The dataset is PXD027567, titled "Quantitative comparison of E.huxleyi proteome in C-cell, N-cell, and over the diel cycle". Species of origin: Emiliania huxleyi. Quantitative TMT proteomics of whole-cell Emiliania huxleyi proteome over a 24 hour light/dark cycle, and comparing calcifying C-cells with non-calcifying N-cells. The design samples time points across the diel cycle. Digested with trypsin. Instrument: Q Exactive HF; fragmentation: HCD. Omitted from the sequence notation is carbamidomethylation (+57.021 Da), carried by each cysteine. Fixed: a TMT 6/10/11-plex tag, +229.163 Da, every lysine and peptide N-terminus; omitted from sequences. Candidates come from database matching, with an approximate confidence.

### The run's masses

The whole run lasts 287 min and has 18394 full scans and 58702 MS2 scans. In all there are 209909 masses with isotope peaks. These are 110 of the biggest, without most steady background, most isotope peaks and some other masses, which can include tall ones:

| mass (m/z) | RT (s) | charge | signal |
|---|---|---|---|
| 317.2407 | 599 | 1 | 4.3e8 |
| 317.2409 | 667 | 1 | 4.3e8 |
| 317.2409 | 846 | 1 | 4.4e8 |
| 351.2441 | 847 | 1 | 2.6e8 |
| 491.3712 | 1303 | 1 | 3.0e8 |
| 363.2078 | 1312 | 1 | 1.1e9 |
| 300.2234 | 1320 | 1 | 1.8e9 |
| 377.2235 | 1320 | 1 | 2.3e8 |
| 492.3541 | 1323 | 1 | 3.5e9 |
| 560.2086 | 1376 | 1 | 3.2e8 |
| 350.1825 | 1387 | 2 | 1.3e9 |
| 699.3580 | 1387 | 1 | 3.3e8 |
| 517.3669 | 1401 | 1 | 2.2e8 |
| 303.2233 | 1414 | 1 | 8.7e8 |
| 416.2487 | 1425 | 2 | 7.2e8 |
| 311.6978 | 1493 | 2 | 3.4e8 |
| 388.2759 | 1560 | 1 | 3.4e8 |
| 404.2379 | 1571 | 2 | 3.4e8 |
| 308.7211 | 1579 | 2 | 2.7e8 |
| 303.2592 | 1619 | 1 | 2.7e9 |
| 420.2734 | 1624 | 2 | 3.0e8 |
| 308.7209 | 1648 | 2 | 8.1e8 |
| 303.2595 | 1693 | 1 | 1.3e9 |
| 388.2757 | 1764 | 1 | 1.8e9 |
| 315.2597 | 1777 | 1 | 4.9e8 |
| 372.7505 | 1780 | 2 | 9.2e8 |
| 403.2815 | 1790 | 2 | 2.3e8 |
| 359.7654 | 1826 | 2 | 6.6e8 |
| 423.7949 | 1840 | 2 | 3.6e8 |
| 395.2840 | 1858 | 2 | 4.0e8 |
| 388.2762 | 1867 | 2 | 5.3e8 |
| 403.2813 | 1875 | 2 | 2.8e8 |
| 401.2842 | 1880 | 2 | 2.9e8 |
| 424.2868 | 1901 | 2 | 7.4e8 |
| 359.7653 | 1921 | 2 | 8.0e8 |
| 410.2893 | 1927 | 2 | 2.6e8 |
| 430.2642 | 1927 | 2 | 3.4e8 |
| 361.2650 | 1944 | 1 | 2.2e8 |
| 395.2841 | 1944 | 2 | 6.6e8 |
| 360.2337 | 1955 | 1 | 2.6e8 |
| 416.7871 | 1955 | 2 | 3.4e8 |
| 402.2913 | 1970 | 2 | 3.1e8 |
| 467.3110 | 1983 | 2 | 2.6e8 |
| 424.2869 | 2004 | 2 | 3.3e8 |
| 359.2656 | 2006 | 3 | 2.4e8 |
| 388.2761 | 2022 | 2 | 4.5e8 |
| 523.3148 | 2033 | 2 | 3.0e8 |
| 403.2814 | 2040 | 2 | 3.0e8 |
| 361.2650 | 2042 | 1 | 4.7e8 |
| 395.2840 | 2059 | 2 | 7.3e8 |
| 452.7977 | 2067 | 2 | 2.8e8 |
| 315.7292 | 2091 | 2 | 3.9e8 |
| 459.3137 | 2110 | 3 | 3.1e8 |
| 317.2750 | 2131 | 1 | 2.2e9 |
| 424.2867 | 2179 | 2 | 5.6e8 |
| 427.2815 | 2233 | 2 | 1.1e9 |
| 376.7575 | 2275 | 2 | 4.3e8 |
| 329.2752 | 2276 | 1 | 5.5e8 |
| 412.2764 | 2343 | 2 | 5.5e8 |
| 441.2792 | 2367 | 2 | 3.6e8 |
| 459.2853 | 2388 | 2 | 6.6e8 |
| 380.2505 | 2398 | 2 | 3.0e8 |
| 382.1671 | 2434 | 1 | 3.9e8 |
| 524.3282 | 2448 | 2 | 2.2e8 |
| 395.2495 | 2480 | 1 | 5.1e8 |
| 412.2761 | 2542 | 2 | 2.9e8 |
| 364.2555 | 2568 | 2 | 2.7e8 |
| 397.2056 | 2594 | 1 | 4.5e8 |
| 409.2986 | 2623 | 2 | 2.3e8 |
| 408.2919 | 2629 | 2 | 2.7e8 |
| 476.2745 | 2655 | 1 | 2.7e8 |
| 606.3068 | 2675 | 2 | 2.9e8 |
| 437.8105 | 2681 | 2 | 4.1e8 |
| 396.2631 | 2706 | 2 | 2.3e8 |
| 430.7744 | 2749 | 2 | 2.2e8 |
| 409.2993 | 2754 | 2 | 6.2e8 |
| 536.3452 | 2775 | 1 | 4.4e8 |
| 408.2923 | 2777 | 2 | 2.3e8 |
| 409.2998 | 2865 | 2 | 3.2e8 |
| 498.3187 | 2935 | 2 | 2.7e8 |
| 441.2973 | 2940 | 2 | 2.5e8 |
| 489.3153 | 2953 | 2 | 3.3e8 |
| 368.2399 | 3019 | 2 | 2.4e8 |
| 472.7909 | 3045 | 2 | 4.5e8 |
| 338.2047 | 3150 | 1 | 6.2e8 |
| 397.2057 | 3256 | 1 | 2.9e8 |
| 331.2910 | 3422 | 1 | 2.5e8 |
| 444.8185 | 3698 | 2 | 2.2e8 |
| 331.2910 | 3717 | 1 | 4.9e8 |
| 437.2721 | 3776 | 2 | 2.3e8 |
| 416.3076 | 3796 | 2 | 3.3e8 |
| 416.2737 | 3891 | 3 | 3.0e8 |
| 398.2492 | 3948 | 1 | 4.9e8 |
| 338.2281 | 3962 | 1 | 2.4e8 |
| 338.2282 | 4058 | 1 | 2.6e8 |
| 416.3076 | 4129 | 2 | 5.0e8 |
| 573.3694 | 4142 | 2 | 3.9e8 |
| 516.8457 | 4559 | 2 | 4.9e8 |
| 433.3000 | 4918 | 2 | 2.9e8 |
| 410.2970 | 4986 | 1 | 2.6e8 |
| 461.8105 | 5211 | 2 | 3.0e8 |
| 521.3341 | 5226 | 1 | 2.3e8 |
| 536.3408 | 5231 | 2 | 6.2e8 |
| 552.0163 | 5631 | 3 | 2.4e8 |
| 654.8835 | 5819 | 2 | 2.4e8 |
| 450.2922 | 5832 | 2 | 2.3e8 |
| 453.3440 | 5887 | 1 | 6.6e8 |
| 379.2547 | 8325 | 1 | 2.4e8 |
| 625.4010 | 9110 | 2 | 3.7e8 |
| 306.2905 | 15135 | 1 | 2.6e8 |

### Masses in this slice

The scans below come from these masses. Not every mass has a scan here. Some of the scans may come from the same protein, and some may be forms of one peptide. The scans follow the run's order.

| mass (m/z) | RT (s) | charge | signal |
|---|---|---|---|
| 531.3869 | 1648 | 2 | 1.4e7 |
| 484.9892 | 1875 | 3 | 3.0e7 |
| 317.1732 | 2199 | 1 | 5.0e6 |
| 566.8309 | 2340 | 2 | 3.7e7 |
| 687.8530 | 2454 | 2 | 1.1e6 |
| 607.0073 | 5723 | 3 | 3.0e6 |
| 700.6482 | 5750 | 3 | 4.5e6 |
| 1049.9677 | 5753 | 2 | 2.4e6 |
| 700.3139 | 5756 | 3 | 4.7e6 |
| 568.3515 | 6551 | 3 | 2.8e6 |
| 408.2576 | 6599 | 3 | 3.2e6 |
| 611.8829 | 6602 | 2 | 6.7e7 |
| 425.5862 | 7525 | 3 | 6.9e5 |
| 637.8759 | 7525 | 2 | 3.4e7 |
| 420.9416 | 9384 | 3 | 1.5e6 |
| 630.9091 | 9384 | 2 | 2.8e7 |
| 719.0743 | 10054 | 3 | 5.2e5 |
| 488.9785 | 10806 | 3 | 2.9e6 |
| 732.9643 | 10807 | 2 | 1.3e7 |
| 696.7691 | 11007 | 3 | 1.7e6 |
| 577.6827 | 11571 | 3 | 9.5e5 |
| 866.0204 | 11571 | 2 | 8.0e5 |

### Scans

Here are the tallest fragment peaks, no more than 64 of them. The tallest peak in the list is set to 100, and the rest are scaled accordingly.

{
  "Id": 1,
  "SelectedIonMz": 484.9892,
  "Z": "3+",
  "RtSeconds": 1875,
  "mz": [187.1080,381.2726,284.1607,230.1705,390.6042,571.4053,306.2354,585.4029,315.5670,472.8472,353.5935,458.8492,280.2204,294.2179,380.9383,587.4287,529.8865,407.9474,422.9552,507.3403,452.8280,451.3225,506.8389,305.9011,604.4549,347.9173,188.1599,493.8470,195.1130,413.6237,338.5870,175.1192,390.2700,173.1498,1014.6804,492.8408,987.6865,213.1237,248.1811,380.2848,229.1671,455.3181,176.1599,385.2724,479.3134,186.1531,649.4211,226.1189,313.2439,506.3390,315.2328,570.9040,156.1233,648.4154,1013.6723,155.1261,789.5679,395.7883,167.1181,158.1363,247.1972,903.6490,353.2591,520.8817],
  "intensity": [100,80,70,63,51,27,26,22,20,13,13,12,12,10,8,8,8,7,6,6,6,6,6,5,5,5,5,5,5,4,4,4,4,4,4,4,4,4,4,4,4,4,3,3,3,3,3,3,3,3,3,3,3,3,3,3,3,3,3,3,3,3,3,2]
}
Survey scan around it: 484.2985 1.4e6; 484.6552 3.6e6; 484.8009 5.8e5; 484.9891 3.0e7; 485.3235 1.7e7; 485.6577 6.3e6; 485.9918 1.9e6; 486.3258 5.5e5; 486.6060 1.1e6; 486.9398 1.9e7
Matched peaks: nothing assigned
ID: unknown

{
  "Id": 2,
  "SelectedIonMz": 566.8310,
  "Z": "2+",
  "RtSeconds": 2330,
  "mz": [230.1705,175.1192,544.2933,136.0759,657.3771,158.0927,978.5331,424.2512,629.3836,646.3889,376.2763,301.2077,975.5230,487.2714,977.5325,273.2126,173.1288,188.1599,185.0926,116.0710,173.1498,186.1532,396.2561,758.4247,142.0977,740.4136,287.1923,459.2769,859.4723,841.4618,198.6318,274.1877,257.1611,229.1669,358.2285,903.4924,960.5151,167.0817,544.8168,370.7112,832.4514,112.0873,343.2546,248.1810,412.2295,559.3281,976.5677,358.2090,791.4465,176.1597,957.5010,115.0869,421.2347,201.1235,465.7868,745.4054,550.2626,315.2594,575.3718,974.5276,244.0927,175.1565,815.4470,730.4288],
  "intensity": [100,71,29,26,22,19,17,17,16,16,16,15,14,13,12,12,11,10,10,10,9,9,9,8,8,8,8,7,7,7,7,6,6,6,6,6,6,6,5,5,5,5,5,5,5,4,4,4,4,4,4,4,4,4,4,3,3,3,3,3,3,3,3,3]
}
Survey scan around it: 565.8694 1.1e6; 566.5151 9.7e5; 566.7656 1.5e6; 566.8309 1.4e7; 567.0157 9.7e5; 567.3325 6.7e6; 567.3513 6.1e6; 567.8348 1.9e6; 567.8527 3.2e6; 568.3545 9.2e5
Matched peaks: y1 +R 175.1192, y2 +V 274.1877, y6 646.3889, y8 +GE 832.4514, b1 +A 301.2077, b2 +G 358.2285, b3 +E 487.2714, b4 +G 544.2933, b5 +L 657.3771, b6 +T 758.4247, b7 +T 859.4723, y1-17 158.0927, y2-17 257.1611, y3-17 358.2090, b6-18 740.4136, b7-18 841.4618, a1 273.2126, a3 459.2769, a5 629.3836, a6 730.4288, GEG internal 244.0927, imm(R-17) 112.0873, tag ion 230.1705
ID: AGEGLTTVR
Match confidence: 99%
Protein: Uncharacterized protein (EMIHUDRAFT_444671, R1CD24)

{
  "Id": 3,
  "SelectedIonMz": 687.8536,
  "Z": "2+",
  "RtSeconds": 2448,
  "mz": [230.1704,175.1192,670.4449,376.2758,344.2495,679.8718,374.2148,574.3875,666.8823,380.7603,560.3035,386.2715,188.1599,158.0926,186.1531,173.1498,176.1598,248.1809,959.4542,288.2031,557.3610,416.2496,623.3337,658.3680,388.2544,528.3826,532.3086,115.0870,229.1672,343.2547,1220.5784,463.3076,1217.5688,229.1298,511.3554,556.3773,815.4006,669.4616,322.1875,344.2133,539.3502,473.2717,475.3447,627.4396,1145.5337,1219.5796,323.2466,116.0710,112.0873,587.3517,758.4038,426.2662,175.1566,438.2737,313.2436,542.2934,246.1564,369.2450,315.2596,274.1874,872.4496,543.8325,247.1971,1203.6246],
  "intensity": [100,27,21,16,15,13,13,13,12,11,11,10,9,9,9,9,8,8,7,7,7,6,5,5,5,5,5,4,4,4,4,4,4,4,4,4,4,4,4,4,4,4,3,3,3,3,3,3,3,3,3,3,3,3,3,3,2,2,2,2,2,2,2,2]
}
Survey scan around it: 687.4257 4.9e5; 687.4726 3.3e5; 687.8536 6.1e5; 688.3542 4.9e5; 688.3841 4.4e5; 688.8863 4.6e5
Matched peaks: y1 +R 175.1192, y2 +A 246.1564, y4 +GA 374.2148, y8 815.4006, y10 +GS 959.4542, b1 +W 416.2496, b2 +G 473.2717, b3 +S 560.3035, b5 +PT 758.4038, b6 +N 872.4496, y1-17 158.0926, y2-17 229.1298, b3-18 542.2934, a1 388.2544, a3 532.3086, imm(R-17) 112.0873, tag ion 230.1704
ID: WGSPTNEGAAR
Match confidence: 99%
Protein: cystathionine gamma-lyase (EHUX00137_LOCUS20497, A0A7S3WF47)

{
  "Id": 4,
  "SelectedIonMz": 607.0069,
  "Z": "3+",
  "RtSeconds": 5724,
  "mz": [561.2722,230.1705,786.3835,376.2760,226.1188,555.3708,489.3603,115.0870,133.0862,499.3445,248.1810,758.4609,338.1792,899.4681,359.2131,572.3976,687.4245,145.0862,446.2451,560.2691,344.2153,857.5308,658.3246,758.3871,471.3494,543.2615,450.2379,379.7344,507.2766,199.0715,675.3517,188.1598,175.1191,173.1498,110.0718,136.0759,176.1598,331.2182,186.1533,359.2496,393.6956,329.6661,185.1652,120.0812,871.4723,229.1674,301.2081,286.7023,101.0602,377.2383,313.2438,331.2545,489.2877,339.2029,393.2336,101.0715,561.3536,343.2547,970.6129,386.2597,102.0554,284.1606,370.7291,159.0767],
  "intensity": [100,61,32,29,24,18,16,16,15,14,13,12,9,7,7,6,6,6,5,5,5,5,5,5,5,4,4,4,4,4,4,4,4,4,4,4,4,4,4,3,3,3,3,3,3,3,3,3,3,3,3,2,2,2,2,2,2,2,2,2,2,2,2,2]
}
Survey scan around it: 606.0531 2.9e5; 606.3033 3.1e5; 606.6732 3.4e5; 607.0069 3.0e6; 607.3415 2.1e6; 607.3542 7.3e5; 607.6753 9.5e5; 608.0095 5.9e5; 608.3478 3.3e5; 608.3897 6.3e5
Matched peaks: nothing assigned
ID: unknown

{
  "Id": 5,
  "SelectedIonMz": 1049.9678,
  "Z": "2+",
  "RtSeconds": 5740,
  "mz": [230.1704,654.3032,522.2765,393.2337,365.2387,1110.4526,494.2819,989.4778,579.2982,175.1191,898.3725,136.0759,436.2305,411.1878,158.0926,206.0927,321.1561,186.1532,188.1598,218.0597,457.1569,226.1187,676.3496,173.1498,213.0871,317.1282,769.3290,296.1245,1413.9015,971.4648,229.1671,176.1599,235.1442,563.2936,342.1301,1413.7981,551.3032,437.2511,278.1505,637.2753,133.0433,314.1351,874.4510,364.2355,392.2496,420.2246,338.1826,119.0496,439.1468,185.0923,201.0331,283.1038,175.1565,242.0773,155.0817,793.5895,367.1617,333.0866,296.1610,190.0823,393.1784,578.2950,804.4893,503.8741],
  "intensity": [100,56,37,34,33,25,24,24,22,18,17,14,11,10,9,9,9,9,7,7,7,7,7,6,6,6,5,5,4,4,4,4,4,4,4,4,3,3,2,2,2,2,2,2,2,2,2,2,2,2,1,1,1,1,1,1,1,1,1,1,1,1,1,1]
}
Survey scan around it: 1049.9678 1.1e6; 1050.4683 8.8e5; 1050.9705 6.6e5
Matched peaks: y1 +R 175.1191, y2 +Y 338.1826, y3 +V 437.2511, y5 +GC 654.3032, y6 +D 769.3290, y7 +E 898.3725, y9 +PD 1110.4526, b1 +Y 393.2337, b2 +E 522.2765, b3 +G 579.2982, b4 +P 676.3496, b6 +PT 874.4510, b7 +D 989.4778, y1-17 158.0926, y2-17 321.1561, y3-17 420.2246, y5-17 637.2753, b7-18 971.4648, a1 365.2387, a2 494.2819, a3 551.3032, GP internal 155.0817, DP-28 internal 185.0923, DP internal 213.0871, GC internal 218.0597, PPT-18 internal 278.1505, PTD-18 internal 296.1245, PPT internal 296.1610, PTD internal 314.1351, GCV internal 317.1282, DGC internal 333.0866, PDE internal 342.1301, PPTD internal 411.1878, DPDE internal 457.1569, imm(C(cam)) 133.0433, imm(Y) 136.0759, tag ion 230.1704
ID: YEGPPTDPDEDGCVYR
Match confidence: 99%
Protein: Uncharacterized protein (EMIHUDRAFT_444671, R1CD24)

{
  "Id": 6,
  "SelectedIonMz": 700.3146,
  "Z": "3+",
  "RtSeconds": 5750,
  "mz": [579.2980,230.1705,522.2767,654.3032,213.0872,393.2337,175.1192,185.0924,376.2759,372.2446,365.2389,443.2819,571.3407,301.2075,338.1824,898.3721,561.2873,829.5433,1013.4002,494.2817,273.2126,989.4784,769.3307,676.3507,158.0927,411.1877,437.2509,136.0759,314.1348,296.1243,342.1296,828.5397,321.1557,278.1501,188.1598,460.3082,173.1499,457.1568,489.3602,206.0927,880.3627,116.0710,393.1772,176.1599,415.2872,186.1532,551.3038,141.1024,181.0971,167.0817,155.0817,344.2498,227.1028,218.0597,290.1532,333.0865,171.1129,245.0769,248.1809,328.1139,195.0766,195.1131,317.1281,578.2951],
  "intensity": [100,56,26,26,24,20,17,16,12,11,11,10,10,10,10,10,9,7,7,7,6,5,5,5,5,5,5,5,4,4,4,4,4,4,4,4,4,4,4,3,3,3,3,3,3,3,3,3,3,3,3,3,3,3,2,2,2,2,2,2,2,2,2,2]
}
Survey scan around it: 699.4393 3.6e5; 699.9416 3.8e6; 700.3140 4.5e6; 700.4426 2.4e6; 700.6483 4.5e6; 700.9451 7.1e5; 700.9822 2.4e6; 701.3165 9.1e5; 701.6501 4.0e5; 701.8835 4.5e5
Same neutral mass as scan 5, in a different charge state and at about the same time. Recurring here: that scan's b4, b7, y1, y2, y3, y5, y6 and y7.
Matched peaks: y1 +R 175.1192, y2 +Y 338.1824, y3 +V 437.2509, y5 +GC 654.3032, y6 +D 769.3307, y7 +E 898.3721, y8 +D 1013.4002, b1 +Y 393.2337, b2 +E 522.2767, b3 +G 579.2980, b4 +P 676.3507, b7 +PTD 989.4784, y1-17 158.0927, y2-17 321.1557, y7-18 880.3627, b3-18 561.2873, a1 365.2389, a2 494.2817, a3 551.3038, GP internal 155.0817, DP-28 internal 185.0924, PP internal 195.1131, DP internal 213.0872, GC internal 218.0597, DE internal 245.0769, PTD-18 internal 296.1243, PTD internal 314.1348, GCV internal 317.1281, DPD internal 328.1139, DGC internal 333.0865, PDE internal 342.1296, PPTD internal 411.1877, DPDE internal 457.1568, imm(Y) 136.0759, tag ion 230.1705
ID: YEGPPTDPDEDGCVYR
Match confidence: 99%
Protein: Uncharacterized protein (EMIHUDRAFT_444671, R1CD24)

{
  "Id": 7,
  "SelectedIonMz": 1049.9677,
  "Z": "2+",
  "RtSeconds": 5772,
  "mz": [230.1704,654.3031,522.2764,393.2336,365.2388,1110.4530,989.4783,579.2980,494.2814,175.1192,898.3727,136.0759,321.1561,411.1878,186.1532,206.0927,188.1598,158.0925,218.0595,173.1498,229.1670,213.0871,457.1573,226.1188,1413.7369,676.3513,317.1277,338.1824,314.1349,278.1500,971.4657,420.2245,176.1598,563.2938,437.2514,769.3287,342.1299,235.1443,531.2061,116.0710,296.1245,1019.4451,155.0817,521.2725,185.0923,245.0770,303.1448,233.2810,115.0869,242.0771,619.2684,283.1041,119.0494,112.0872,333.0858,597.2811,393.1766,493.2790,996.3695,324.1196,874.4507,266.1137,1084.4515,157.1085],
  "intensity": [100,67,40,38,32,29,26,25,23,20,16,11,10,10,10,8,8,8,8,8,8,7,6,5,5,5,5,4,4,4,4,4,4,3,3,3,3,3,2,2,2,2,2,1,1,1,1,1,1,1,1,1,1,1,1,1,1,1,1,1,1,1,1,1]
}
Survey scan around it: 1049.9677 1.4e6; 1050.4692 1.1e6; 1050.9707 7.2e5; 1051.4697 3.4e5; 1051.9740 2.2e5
Same precursor as scan 5. Recurring here: scan 5's b7, y1, y2, y3, y5, y6, y7 and y9.
Matched peaks: y1 +R 175.1192, y2 +Y 338.1824, y3 +V 437.2514, y4 +C 597.2811, y5 +G 654.3031, y6 +D 769.3287, y7 +E 898.3727, y9 +PD 1110.4530, b1 +Y 393.2336, b2 +E 522.2764, b3 +G 579.2980, b4 +P 676.3513, b6 +PT 874.4507, b7 +D 989.4783, y1-18 157.1085, y1-17 158.0925, y2-17 321.1561, y3-17 420.2245, y8-17 996.3695, b7-18 971.4657, a1 365.2388, a2 494.2814, GP internal 155.0817, DP-28 internal 185.0923, DP internal 213.0871, GC internal 218.0595, DE internal 245.0770, PTD-18 internal 296.1245, PTD internal 314.1349, GCV internal 317.1277, PDE-18 internal 324.1196, DGC internal 333.0858, PDE internal 342.1299, PPTD internal 411.1878, DPDE internal 457.1573, imm(R-17) 112.0872, imm(Y) 136.0759, tag ion 230.1704
ID: YEGPPTDPDEDGCVYR
Match confidence: 99%
Protein: Uncharacterized protein (EMIHUDRAFT_444671, R1CD24)

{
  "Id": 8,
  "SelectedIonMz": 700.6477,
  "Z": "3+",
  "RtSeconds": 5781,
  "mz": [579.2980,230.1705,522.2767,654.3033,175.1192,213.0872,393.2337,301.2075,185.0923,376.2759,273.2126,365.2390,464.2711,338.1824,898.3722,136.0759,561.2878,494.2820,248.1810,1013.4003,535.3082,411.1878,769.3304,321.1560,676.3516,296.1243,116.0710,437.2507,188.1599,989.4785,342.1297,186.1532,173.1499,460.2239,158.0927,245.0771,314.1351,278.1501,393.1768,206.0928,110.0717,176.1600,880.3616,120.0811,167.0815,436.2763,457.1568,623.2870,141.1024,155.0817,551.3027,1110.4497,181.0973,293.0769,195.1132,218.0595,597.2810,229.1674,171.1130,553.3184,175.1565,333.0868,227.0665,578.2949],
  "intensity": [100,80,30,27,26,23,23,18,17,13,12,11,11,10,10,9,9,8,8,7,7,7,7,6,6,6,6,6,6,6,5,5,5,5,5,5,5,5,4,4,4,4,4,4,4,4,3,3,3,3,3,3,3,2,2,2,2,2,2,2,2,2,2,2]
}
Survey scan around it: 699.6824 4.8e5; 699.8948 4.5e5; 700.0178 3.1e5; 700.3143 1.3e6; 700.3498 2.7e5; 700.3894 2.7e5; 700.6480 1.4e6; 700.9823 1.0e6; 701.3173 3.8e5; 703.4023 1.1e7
Matched peaks: y1 +R 175.1192, y2 +Y 338.1824, y3 +V 437.2507, y4 +C 597.2810, y5 +G 654.3033, y6 +D 769.3304, y7 +E 898.3722, y8 +D 1013.4003, y9 +P 1110.4497, b1 +Y 393.2337, b2 +E 522.2767, b3 +G 579.2980, b4 +P 676.3516, b7 +PTD 989.4785, y1-17 158.0927, y2-17 321.1560, y7-18 880.3616, b3-18 561.2878, a1 365.2390, a2 494.2820, a3 551.3027, GP internal 155.0817, DP-28 internal 185.0923, PP internal 195.1132, DP internal 213.0872, GC internal 218.0595, DE-18 internal 227.0665, DE internal 245.0771, PTD-18 internal 296.1243, PTD internal 314.1351, DGC internal 333.0868, PDE internal 342.1297, PPTD internal 411.1878, DPDE internal 457.1568, imm(Y) 136.0759, tag ion 230.1705
ID: YEGPPTDPDEDGCVYR at M+1
Match confidence: 99%
Protein: Uncharacterized protein (EMIHUDRAFT_444671, R1CD24)

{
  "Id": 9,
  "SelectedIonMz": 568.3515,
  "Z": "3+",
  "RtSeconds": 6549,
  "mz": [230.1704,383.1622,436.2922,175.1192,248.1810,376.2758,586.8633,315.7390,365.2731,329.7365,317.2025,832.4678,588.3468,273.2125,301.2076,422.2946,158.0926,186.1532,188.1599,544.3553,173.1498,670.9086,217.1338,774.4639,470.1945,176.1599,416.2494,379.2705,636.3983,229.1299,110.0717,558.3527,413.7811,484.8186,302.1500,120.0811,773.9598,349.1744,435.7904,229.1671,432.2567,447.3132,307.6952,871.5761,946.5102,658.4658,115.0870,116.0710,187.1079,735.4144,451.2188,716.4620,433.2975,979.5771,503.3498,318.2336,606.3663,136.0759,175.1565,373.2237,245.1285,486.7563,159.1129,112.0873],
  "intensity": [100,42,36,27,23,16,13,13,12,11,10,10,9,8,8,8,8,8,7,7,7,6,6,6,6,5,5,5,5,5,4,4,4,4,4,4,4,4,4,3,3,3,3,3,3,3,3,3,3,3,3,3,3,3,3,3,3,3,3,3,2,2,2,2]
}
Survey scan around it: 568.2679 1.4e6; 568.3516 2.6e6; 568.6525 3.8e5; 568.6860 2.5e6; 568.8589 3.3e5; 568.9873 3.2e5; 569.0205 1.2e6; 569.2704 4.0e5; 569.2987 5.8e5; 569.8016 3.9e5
Matched peaks: y1 +R 175.1192, y4 +SVA 432.2567, y6 +GV 588.3468, y7 +F 735.4144, y8 +P 832.4678, y9 +N 946.5102, b1 +A 301.2076, b2 +K 658.4658, b2^2+ 329.7365, b3^2+ +V 379.2705, b4 +N 871.5761, b4^2+ 436.2922, b5^2+ +P 484.8186, b6^2+ +F 558.3527, b7^2+ +G 586.8633, b8^2+ +V 636.3983, y1-17 158.0926, y2-17 229.1299, b9-18^2+ 670.9086, a1 273.2125, PFG internal 302.1500, imm(R-17) 112.0873, imm(F) 120.0811, tag ion 230.1704
ID: AKVNPFGVSVAR
Match confidence: 99%
Protein: Uncharacterized protein (EMIHUDRAFT_444671, R1CD24)

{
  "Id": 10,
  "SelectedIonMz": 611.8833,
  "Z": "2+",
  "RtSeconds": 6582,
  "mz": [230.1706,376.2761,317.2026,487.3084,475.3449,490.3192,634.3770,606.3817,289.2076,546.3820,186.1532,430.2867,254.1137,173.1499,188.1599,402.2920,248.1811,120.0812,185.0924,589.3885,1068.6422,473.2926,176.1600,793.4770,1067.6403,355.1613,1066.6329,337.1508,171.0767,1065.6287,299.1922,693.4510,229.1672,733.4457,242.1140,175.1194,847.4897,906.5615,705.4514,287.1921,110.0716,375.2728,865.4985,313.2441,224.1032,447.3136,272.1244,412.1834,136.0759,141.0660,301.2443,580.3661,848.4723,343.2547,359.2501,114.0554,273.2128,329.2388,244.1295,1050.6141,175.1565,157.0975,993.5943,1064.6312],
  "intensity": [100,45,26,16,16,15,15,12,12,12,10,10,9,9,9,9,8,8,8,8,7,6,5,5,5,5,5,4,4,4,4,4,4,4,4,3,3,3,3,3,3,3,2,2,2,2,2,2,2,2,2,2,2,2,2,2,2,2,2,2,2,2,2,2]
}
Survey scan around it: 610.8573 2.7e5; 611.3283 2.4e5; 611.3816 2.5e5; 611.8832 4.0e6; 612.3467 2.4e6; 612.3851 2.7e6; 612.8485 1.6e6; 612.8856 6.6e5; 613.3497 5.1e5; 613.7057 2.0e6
Matched peaks: y1 +K 376.2761, y2 +N 490.3192, y3 +V 589.3885, y5 +GF 793.4770, y6 +L 906.5615, b1 +S 317.2026, b2 +L 430.2867, b3 +G 487.3084, b4 +F 634.3770, b5 +V 733.4457, b6 +N 847.4897, y1-17 359.2501, y2-17 473.2926, a1 289.2076, a2 402.2920, a4 606.3817, a5 705.4514, imm(F) 120.0812, tag ion 230.1706
ID: SLGFVNK
Match confidence: 99%
Protein: Uncharacterized protein (EMIHUDRAFT_444671, R1CD24)

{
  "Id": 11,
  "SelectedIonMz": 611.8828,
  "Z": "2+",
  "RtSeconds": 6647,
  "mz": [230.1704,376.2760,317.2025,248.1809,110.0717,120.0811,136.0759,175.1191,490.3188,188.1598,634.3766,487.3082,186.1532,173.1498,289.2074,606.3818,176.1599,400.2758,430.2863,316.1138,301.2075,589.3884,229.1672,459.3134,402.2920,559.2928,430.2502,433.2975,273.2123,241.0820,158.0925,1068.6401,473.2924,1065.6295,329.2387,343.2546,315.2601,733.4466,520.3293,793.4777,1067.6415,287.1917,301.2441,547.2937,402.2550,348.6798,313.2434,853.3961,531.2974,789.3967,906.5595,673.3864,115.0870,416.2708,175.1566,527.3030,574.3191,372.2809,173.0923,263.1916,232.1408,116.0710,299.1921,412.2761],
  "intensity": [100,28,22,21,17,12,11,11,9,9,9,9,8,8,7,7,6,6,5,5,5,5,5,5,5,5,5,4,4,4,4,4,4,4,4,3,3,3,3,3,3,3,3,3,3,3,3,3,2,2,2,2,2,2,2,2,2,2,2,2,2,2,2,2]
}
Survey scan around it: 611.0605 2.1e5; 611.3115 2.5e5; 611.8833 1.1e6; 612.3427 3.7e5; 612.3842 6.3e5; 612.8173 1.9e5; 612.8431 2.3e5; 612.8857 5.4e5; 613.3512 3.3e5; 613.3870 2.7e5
The same precursor as scan 10. The peaks in common include that scan's b3, b4, b5, y1, y2, y3, y5 and y6.
Matched peaks: y1 +K 376.2760, y2 +N 490.3188, y3 +V 589.3884, y5 +GF 793.4777, y6 +L 906.5595, b1 +S 317.2025, b2 +L 430.2863, b3 +G 487.3082, b4 +F 634.3766, b5 +V 733.4466, y2-17 473.2924, b2-18 412.2761, a1 289.2074, a2 402.2920, a3 459.3134, a4 606.3818, imm(F) 120.0811, tag ion 230.1704
ID: SLGFVNK
Match confidence: 99%
Protein: Uncharacterized protein (EMIHUDRAFT_444671, R1CD24)

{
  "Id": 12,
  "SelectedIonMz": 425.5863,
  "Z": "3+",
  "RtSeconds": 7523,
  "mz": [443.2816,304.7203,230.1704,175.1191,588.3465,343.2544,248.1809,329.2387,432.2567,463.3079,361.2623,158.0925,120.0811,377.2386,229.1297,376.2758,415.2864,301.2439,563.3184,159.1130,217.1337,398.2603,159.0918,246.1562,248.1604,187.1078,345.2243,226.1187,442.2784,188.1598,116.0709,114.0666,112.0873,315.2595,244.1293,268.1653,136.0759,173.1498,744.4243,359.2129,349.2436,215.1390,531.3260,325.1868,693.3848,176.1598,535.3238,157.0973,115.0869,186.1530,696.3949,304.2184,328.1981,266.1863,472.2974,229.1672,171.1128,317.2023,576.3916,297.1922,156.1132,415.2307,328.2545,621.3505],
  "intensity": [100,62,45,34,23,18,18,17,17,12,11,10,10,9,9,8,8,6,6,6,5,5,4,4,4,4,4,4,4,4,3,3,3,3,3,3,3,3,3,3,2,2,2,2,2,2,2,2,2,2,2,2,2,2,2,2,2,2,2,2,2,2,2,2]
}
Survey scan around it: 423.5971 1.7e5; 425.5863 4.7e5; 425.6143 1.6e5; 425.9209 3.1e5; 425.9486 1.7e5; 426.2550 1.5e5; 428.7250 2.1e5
Against scan 9, the neutral mass is about 428.30 Da lighter. Recurring here: that scan's y1, y4 and y6. Moved by the same mass: that scan's b4 to 443.2816 (b2 here).
Matched peaks: y1 +R 175.1191, y2 +A 246.1562, y3 +V 345.2243, y4 +S 432.2567, y5 +V 531.3260, y6 +G 588.3465, b1 +V 329.2387, b2 +N 443.2816, b5 +PFG 744.4243, y1-17 158.0925, y2-17 229.1297, y3-17 328.1981, y4-17 415.2307, a1 301.2439, a2 415.2864, GV internal 157.0973, VS-28 internal 159.1130, VA internal 171.1128, VS internal 187.1078, GVS-18 internal 226.1187, GVS internal 244.1293, imm(R-17) 112.0873, imm(F) 120.0811, tag ion 230.1704
ID: VNPFGVSVAR
Match confidence: 99%
Protein: Uncharacterized protein (EMIHUDRAFT_444671, R1CD24)

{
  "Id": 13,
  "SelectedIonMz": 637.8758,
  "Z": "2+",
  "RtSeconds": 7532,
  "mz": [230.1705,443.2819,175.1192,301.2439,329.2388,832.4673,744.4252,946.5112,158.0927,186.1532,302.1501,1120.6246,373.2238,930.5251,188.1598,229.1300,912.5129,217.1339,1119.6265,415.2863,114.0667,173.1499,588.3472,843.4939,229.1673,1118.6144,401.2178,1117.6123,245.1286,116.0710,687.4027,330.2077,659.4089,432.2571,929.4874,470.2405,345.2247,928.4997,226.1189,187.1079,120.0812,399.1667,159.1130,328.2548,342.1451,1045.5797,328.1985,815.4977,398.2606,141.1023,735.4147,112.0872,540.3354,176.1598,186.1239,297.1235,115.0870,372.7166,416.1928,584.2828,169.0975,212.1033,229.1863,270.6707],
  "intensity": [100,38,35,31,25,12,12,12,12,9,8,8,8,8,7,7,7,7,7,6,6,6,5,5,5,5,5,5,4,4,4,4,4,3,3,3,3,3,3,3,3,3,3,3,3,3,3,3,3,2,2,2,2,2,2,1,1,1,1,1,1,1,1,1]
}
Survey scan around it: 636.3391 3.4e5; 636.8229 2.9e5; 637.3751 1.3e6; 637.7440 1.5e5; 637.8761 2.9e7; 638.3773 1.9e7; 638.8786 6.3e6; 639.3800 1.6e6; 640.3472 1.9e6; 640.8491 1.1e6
The same neutral mass as scan 12, in a different charge state and at about the same time. The peaks in common include scan 12's b1, b2, b5, y1, y3, y4 and y6.
Matched peaks: y1 +R 175.1192, y3 +VA 345.2247, y4 +S 432.2571, y6 +GV 588.3472, y7 +F 735.4147, y8 +P 832.4673, y9 +N 946.5112, b1 +V 329.2388, b2 +N 443.2819, b3 +P 540.3354, b4 +F 687.4027, b5 +G 744.4252, b6 +V 843.4939, b7 +S 930.5251, y1-17 158.0927, y2-17 229.1300, y3-17 328.1985, y9-18 928.4997, y9-17 929.4874, b7-18 912.5129, a1 301.2439, a2 415.2863, a4 659.4089, a6 815.4977, VS-28 internal 159.1130, VS-18 internal 169.0975, VS internal 187.1079, NP internal 212.1033, PF-28 internal 217.1339, PF internal 245.1286, PFG internal 302.1501, PFGV internal 401.2178, NPFG internal 416.1928, imm(R-17) 112.0872, imm(F) 120.0812, tag ion 230.1705
ID: VNPFGVSVAR
Match confidence: 99%
Protein: Uncharacterized protein (EMIHUDRAFT_444671, R1CD24)

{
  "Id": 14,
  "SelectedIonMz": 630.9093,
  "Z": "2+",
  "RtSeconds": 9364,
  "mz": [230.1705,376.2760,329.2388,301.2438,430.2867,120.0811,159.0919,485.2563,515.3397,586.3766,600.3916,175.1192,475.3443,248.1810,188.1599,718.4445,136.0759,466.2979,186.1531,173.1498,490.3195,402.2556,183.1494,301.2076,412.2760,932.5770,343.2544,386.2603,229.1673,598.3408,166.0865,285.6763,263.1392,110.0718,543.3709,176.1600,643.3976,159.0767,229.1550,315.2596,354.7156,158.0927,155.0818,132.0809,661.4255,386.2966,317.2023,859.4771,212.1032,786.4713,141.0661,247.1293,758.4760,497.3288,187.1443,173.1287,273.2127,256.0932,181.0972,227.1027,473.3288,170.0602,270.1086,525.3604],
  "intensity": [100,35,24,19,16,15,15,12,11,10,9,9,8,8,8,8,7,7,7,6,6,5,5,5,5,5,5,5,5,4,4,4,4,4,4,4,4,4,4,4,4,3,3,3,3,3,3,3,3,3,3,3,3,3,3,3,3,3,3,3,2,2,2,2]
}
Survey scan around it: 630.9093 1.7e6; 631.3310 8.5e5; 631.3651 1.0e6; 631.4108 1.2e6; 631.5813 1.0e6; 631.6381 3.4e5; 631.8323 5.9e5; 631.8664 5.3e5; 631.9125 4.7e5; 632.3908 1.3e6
Matched peaks: y1 +K 376.2760, y2 +V 475.3443, y3 +W 661.4255, y4 +G 718.4445, y6 +TI 932.5770, b1 +V 329.2388, b2 +T 430.2867, b3 +I 543.3709, b4 +G 600.3916, b5 +W 786.4713, b2-18 412.2760, b3-18 525.3604, a1 301.2438, a5 758.4760, imm(W) 159.0919, tag ion 230.1705
ID: VTIGWVK
Match confidence: 99%
Protein: Uncharacterized protein (EMIHUDRAFT_444671, R1CD24)

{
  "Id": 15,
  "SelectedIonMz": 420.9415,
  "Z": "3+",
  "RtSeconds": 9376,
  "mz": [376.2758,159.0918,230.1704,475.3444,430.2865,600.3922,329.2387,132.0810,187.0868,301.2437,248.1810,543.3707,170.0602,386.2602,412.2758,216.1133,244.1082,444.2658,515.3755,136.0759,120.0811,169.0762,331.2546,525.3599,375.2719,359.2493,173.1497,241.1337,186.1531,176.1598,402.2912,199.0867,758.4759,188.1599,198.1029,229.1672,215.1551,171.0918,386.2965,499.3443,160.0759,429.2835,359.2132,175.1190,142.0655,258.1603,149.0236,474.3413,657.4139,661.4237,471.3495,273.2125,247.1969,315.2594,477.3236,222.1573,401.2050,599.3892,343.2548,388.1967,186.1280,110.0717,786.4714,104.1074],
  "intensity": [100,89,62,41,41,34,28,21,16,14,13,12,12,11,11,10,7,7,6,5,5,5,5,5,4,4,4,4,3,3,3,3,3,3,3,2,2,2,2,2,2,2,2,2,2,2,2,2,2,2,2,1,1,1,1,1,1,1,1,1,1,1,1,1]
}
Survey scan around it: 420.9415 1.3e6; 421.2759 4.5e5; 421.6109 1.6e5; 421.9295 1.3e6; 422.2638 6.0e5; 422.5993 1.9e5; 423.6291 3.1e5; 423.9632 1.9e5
The same neutral mass as scan 14, in a different charge state and at about the same time. Recurring here: scan 14's b1, b2, b3, b4, b5, y1, y2 and y3.
Matched peaks: y1 +K 376.2758, y2 +V 475.3444, y3 +W 661.4237, b1 +V 329.2387, b2 +T 430.2865, b3 +I 543.3707, b4 +G 600.3922, b5 +W 786.4714, y1-17 359.2493, b2-18 412.2758, b3-18 525.3599, a1 301.2437, a2 402.2912, a3 515.3755, a5 758.4759, GW-28 internal 216.1133, GW internal 244.1082, imm(W) 159.0918, tag ion 230.1704
ID: VTIGWVK
Match confidence: 99%
Protein: Uncharacterized protein (EMIHUDRAFT_444671, R1CD24)

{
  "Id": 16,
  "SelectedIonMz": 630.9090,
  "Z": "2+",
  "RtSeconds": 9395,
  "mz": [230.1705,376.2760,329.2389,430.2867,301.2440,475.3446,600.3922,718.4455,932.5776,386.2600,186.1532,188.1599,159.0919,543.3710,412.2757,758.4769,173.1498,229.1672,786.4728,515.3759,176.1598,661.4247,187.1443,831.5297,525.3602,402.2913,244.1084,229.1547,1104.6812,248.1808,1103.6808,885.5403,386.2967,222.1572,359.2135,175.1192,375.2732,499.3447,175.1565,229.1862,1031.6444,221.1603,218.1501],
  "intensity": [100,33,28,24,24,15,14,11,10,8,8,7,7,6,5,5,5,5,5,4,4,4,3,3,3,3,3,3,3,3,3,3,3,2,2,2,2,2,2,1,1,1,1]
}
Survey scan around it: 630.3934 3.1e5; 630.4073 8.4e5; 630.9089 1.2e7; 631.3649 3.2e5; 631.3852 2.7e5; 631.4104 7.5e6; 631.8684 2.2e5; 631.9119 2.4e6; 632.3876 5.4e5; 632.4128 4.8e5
Same precursor as scan 14. Shared peaks include scan 14's b3, b4, b5, y1, y2, y3, y4 and y6.
Matched peaks: y1 +K 376.2760, y2 +V 475.3446, y3 +W 661.4247, y4 +G 718.4455, y5 +I 831.5297, y6 +T 932.5776, b1 +V 329.2389, b2 +T 430.2867, b3 +I 543.3710, b4 +G 600.3922, b5 +W 786.4728, b6 +V 885.5403, b2-18 412.2757, b3-18 525.3602, a1 301.2440, a2 402.2913, a3 515.3759, a5 758.4769, GW internal 244.1084, imm(W) 159.0919, tag ion 230.1705
ID: VTIGWVK
Match confidence: 99%
Protein: Uncharacterized protein (EMIHUDRAFT_444671, R1CD24)

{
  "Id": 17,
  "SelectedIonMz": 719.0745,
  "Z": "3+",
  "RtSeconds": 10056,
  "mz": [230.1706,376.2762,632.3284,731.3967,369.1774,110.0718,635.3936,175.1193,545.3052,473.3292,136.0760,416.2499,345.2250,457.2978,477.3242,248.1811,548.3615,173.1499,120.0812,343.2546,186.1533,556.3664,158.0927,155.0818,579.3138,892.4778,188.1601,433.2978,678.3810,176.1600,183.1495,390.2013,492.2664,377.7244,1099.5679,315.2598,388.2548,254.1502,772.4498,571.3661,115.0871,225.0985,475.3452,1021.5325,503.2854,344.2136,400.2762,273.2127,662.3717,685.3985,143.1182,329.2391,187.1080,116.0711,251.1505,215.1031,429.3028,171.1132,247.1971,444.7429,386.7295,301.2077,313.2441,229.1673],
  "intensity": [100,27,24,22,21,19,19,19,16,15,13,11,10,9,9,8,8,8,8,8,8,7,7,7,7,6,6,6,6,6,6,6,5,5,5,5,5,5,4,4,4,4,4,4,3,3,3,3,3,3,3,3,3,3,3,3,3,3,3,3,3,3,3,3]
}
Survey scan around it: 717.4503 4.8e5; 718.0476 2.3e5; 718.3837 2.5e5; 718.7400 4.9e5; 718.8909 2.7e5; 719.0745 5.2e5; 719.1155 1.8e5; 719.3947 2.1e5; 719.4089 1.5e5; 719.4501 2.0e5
Matched peaks: y1 +K 376.2762, y2 +T 477.3242, y3 +A 548.3615, y4 +S 635.3936, y5 +H 772.4498, y5^2+ 386.7295, b1 +C 390.2013, b2 +L 503.2854, b3 +E 632.3284, b4 +V 731.3967, b8 1099.5679, y5-18^2+ 377.7244, VPG internal 254.1502, PGVD internal 369.1774, imm(H) 110.0718, tag ion 230.1706
ID: CLEVPGVDVAIHSATK at M+1
Match confidence: 99%
Protein: cystathionine gamma-lyase (EHUX00137_LOCUS20497, A0A7S3WF47)

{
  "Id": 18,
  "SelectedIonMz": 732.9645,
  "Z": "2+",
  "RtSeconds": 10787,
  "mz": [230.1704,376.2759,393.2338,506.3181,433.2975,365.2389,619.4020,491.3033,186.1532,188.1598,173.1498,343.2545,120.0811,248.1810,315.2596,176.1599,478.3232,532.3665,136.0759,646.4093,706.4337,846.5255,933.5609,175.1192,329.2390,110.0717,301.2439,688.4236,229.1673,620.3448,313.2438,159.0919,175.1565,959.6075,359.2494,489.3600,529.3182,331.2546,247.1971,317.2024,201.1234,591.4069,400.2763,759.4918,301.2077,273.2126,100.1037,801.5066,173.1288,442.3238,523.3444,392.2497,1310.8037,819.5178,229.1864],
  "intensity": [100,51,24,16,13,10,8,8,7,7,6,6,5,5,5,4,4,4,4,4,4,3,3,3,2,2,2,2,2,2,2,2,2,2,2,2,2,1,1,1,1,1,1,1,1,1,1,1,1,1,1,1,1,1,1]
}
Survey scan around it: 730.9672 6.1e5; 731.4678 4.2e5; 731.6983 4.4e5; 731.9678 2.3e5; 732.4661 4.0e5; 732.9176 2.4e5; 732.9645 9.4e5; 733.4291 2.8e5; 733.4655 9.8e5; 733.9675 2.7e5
Matched peaks: y1 +K 376.2759, y2 +G 433.2975, y3 +V 532.3665, y4 +N 646.4093, y5 +L 759.4918, y6 +S 846.5255, y7 +L 959.6075, b1 +Y 393.2338, b2 +L 506.3181, b3 +L 619.4020, b4 +S 706.4337, b5 +L 819.5178, b6 +N 933.5609, y1-17 359.2494, b4-18 688.4236, b5-18 801.5066, a1 365.2389, a2 478.3232, a3 591.4069, LS-28 internal 173.1288, LS internal 201.1234, imm(Y) 136.0759, tag ion 230.1704
ID: YLLSLNVGK
Match confidence: 99%
Protein: Uncharacterized protein (EMIHUDRAFT_444671, R1CD24)

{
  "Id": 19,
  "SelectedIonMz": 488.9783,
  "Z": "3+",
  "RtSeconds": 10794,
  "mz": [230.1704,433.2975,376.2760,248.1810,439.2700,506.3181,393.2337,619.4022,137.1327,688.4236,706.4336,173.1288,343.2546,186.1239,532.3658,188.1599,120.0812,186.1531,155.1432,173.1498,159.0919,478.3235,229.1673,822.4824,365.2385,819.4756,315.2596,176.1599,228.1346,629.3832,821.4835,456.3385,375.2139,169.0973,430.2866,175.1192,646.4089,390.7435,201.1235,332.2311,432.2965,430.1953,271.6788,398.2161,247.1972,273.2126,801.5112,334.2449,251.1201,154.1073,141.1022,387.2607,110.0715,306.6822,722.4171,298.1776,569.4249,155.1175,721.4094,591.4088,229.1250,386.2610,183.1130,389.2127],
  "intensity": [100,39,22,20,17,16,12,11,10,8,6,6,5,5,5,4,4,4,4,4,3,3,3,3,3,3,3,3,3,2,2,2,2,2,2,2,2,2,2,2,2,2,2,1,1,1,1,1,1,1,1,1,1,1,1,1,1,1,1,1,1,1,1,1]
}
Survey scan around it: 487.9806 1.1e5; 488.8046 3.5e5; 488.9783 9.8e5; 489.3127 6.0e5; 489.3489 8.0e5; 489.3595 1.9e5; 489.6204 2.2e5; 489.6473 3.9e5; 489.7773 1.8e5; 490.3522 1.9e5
Same neutral mass as scan 18, at another charge and at about the same time. Shared peaks include scan 18's b1, b2, b3, b4, y1, y2, y3 and y4.
Matched peaks: y1 +K 376.2760, y2 +G 433.2975, y3 +V 532.3658, y4 +N 646.4089, b1 +Y 393.2337, b2 +L 506.3181, b3 +L 619.4022, b4 +S 706.4336, y4-17 629.3832, b4-18 688.4236, b5-18 801.5112, a1 365.2385, a2 478.3235, a3 591.4088, tag ion 230.1704
ID: YLLSLNVGK
Match confidence: 99%
Protein: Uncharacterized protein (EMIHUDRAFT_444671, R1CD24)

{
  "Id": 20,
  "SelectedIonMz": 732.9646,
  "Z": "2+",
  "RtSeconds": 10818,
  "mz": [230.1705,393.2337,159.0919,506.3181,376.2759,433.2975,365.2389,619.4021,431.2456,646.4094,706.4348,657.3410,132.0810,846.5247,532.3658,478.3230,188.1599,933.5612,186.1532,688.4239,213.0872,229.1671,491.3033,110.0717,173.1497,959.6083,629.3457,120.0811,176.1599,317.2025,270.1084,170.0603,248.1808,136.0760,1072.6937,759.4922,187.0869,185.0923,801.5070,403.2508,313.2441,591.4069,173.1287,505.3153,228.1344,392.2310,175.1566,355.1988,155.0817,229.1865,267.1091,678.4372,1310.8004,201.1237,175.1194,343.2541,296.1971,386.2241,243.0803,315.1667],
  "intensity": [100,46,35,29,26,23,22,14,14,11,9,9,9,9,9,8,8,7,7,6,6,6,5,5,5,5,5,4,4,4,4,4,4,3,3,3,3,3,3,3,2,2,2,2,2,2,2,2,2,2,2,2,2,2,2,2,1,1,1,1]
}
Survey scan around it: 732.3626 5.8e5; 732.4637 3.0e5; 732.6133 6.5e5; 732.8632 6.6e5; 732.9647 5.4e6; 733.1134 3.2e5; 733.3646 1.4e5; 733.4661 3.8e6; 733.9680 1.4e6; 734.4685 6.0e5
Same precursor as scan 18. Shared peaks include scan 18's b6, y1, y2, y3, y4, y5, y6 and y7.
Matched peaks: y1 +K 376.2759, y2 +G 433.2975, y3 +V 532.3658, y4 +N 646.4094, y5 +L 759.4922, y6 +S 846.5247, y7 +L 959.6083, y8 +L 1072.6937, b1 +Y 393.2337, b2 +L 506.3181, b3 +L 619.4021, b4 +S 706.4348, b6 +LN 933.5612, b4-18 688.4239, b5-18 801.5070, a1 365.2389, a2 478.3230, a3 591.4069, a4 678.4372, LS-28 internal 173.1287, LS internal 201.1237, LN internal 228.1344, SLN internal 315.1667, imm(Y) 136.0760, tag ion 230.1705
ID: YLLSLNVGK
Match confidence: 99%
Protein: Uncharacterized protein (EMIHUDRAFT_444671, R1CD24)

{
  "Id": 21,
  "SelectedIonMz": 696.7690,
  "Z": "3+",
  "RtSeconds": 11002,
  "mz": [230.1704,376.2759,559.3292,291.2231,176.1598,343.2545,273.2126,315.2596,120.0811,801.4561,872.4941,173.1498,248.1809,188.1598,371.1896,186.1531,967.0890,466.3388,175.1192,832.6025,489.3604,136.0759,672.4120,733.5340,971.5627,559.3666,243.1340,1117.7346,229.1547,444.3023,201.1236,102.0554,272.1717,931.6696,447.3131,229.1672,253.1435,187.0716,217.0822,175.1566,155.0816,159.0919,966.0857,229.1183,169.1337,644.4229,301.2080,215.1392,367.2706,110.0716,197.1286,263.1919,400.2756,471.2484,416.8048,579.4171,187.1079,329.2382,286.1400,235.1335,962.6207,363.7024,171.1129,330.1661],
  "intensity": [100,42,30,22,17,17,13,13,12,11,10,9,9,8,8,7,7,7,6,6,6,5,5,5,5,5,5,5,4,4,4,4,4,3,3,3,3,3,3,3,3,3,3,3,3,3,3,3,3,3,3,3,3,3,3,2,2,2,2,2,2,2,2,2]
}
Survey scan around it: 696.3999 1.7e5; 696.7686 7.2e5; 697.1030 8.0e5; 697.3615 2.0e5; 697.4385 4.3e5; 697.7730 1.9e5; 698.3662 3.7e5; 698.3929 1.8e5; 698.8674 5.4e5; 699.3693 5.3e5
Matched peaks: y1 +K 376.2759, y2 +K 733.5340, y2^2+ 367.2706, y3 +V 832.6025, y3^2+ 416.8048, y4 +V 931.6696, y4^2+ 466.3388, y6 +GE 1117.7346, y6^2+ 559.3666, y8^2+ +AV 644.4229, b1 +L 343.2545, b2 +T 444.3023, b3 +D 559.3292, b4 +L 672.4120, b5 +E 801.4561, b6 +A 872.4941, b7 +V 971.5627, a1 315.2596, VGE internal 286.1400, TDL internal 330.1661, imm(E) 102.0554, tag ion 230.1704
ID: LTDLEAVGEVVKK
Match confidence: 99%
Protein: cystathionine gamma-lyase (EHUX00137_LOCUS20497, A0A7S3WF47)

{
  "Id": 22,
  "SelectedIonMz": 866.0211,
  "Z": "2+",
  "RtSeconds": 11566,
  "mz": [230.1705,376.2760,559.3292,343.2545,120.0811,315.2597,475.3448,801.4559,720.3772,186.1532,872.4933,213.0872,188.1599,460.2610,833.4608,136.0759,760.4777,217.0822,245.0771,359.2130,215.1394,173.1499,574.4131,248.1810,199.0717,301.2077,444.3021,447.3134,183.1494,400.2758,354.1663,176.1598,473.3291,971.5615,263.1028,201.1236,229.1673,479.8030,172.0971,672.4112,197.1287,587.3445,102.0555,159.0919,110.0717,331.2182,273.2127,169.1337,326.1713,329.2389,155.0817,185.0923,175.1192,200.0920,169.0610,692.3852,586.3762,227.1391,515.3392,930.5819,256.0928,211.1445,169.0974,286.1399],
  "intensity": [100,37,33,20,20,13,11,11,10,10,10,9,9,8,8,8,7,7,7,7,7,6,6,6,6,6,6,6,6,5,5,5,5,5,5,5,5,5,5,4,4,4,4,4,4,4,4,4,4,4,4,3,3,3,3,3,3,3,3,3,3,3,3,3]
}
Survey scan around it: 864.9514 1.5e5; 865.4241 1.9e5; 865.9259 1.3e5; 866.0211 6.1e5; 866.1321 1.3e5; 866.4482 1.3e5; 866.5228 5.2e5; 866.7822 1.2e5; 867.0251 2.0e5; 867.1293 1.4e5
Compared with scan 21, this peptide measures about 357.26 Da lighter. Recurring here: scan 21's b1, b2, b3, b4, b5, b6, b7 and y1. Shifted by that mass: scan 21's y3 to 475.3448 (y2 here), y4 to 574.4131 (y3 here), y6 to 760.4777 (y5 here).
Matched peaks: y1 +K 376.2760, y2 +V 475.3448, y3 +V 574.4131, y5 +GE 760.4777, y7 +AV 930.5819, b1 +L 343.2545, b2 +T 444.3021, b3 +D 559.3292, b4 +L 672.4112, b5 +E 801.4559, b6 +A 872.4933, b7 +V 971.5615, a1 315.2597, VGE internal 286.1399, imm(E) 102.0555, tag ion 230.1705
ID: LTDLEAVGEVVK
Match confidence: 99%
Protein: cystathionine gamma-lyase (EHUX00137_LOCUS20497, A0A7S3WF47)

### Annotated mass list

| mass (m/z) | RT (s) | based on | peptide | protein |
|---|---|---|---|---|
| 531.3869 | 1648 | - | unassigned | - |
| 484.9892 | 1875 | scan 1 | unassigned | - |
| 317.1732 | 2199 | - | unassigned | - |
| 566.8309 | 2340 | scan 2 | AGEGLTTVR | Uncharacterized protein (R1CD24) |
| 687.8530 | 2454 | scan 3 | WGSPTNEGAAR | cystathionine gamma-lyase (A0A7S3WF47) |
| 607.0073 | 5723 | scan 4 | unassigned | - |
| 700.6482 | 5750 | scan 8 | YEGPPTDPDEDGCVYR at M+1 | Uncharacterized protein (R1CD24) |
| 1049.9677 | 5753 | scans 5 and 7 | YEGPPTDPDEDGCVYR | Uncharacterized protein (R1CD24) |
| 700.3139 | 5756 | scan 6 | YEGPPTDPDEDGCVYR | Uncharacterized protein (R1CD24) |
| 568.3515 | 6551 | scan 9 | AKVNPFGVSVAR | Uncharacterized protein (R1CD24) |
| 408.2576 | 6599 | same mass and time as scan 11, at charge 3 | SLGFVNK | Uncharacterized protein (R1CD24) |
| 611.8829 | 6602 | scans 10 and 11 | SLGFVNK | Uncharacterized protein (R1CD24) |
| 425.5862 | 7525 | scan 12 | VNPFGVSVAR | Uncharacterized protein (R1CD24) |
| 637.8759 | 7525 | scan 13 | VNPFGVSVAR | Uncharacterized protein (R1CD24) |
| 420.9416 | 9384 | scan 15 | VTIGWVK | Uncharacterized protein (R1CD24) |
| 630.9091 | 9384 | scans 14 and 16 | VTIGWVK | Uncharacterized protein (R1CD24) |
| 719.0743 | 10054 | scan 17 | CLEVPGVDVAIHSATK at M+1 | cystathionine gamma-lyase (A0A7S3WF47) |
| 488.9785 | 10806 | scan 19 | YLLSLNVGK | Uncharacterized protein (R1CD24) |
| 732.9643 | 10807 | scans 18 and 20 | YLLSLNVGK | Uncharacterized protein (R1CD24) |
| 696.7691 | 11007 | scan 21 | LTDLEAVGEVVKK | cystathionine gamma-lyase (A0A7S3WF47) |
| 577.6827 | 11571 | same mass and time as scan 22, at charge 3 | LTDLEAVGEVVK | cystathionine gamma-lyase (A0A7S3WF47) |
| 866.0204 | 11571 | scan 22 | LTDLEAVGEVVK | cystathionine gamma-lyase (A0A7S3WF47) |

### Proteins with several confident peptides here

- Scans 2, 5, 6, 7, 8, 9, 10, 11, 12, 13, 14, 15, 16, 18, 19 and 20: 7 peptides of Uncharacterized protein (EMIHUDRAFT_444671, R1CD24). These scans cover residues 49-73, 82-100 and 160-175 of its 182 residues.
- Scans 3, 17, 21 and 22: 4 peptides of cystathionine gamma-lyase (EHUX00137_LOCUS20497, A0A7S3WF47). These scans cover residues 163-173, 272-284 and 309-324 of its 529 residues.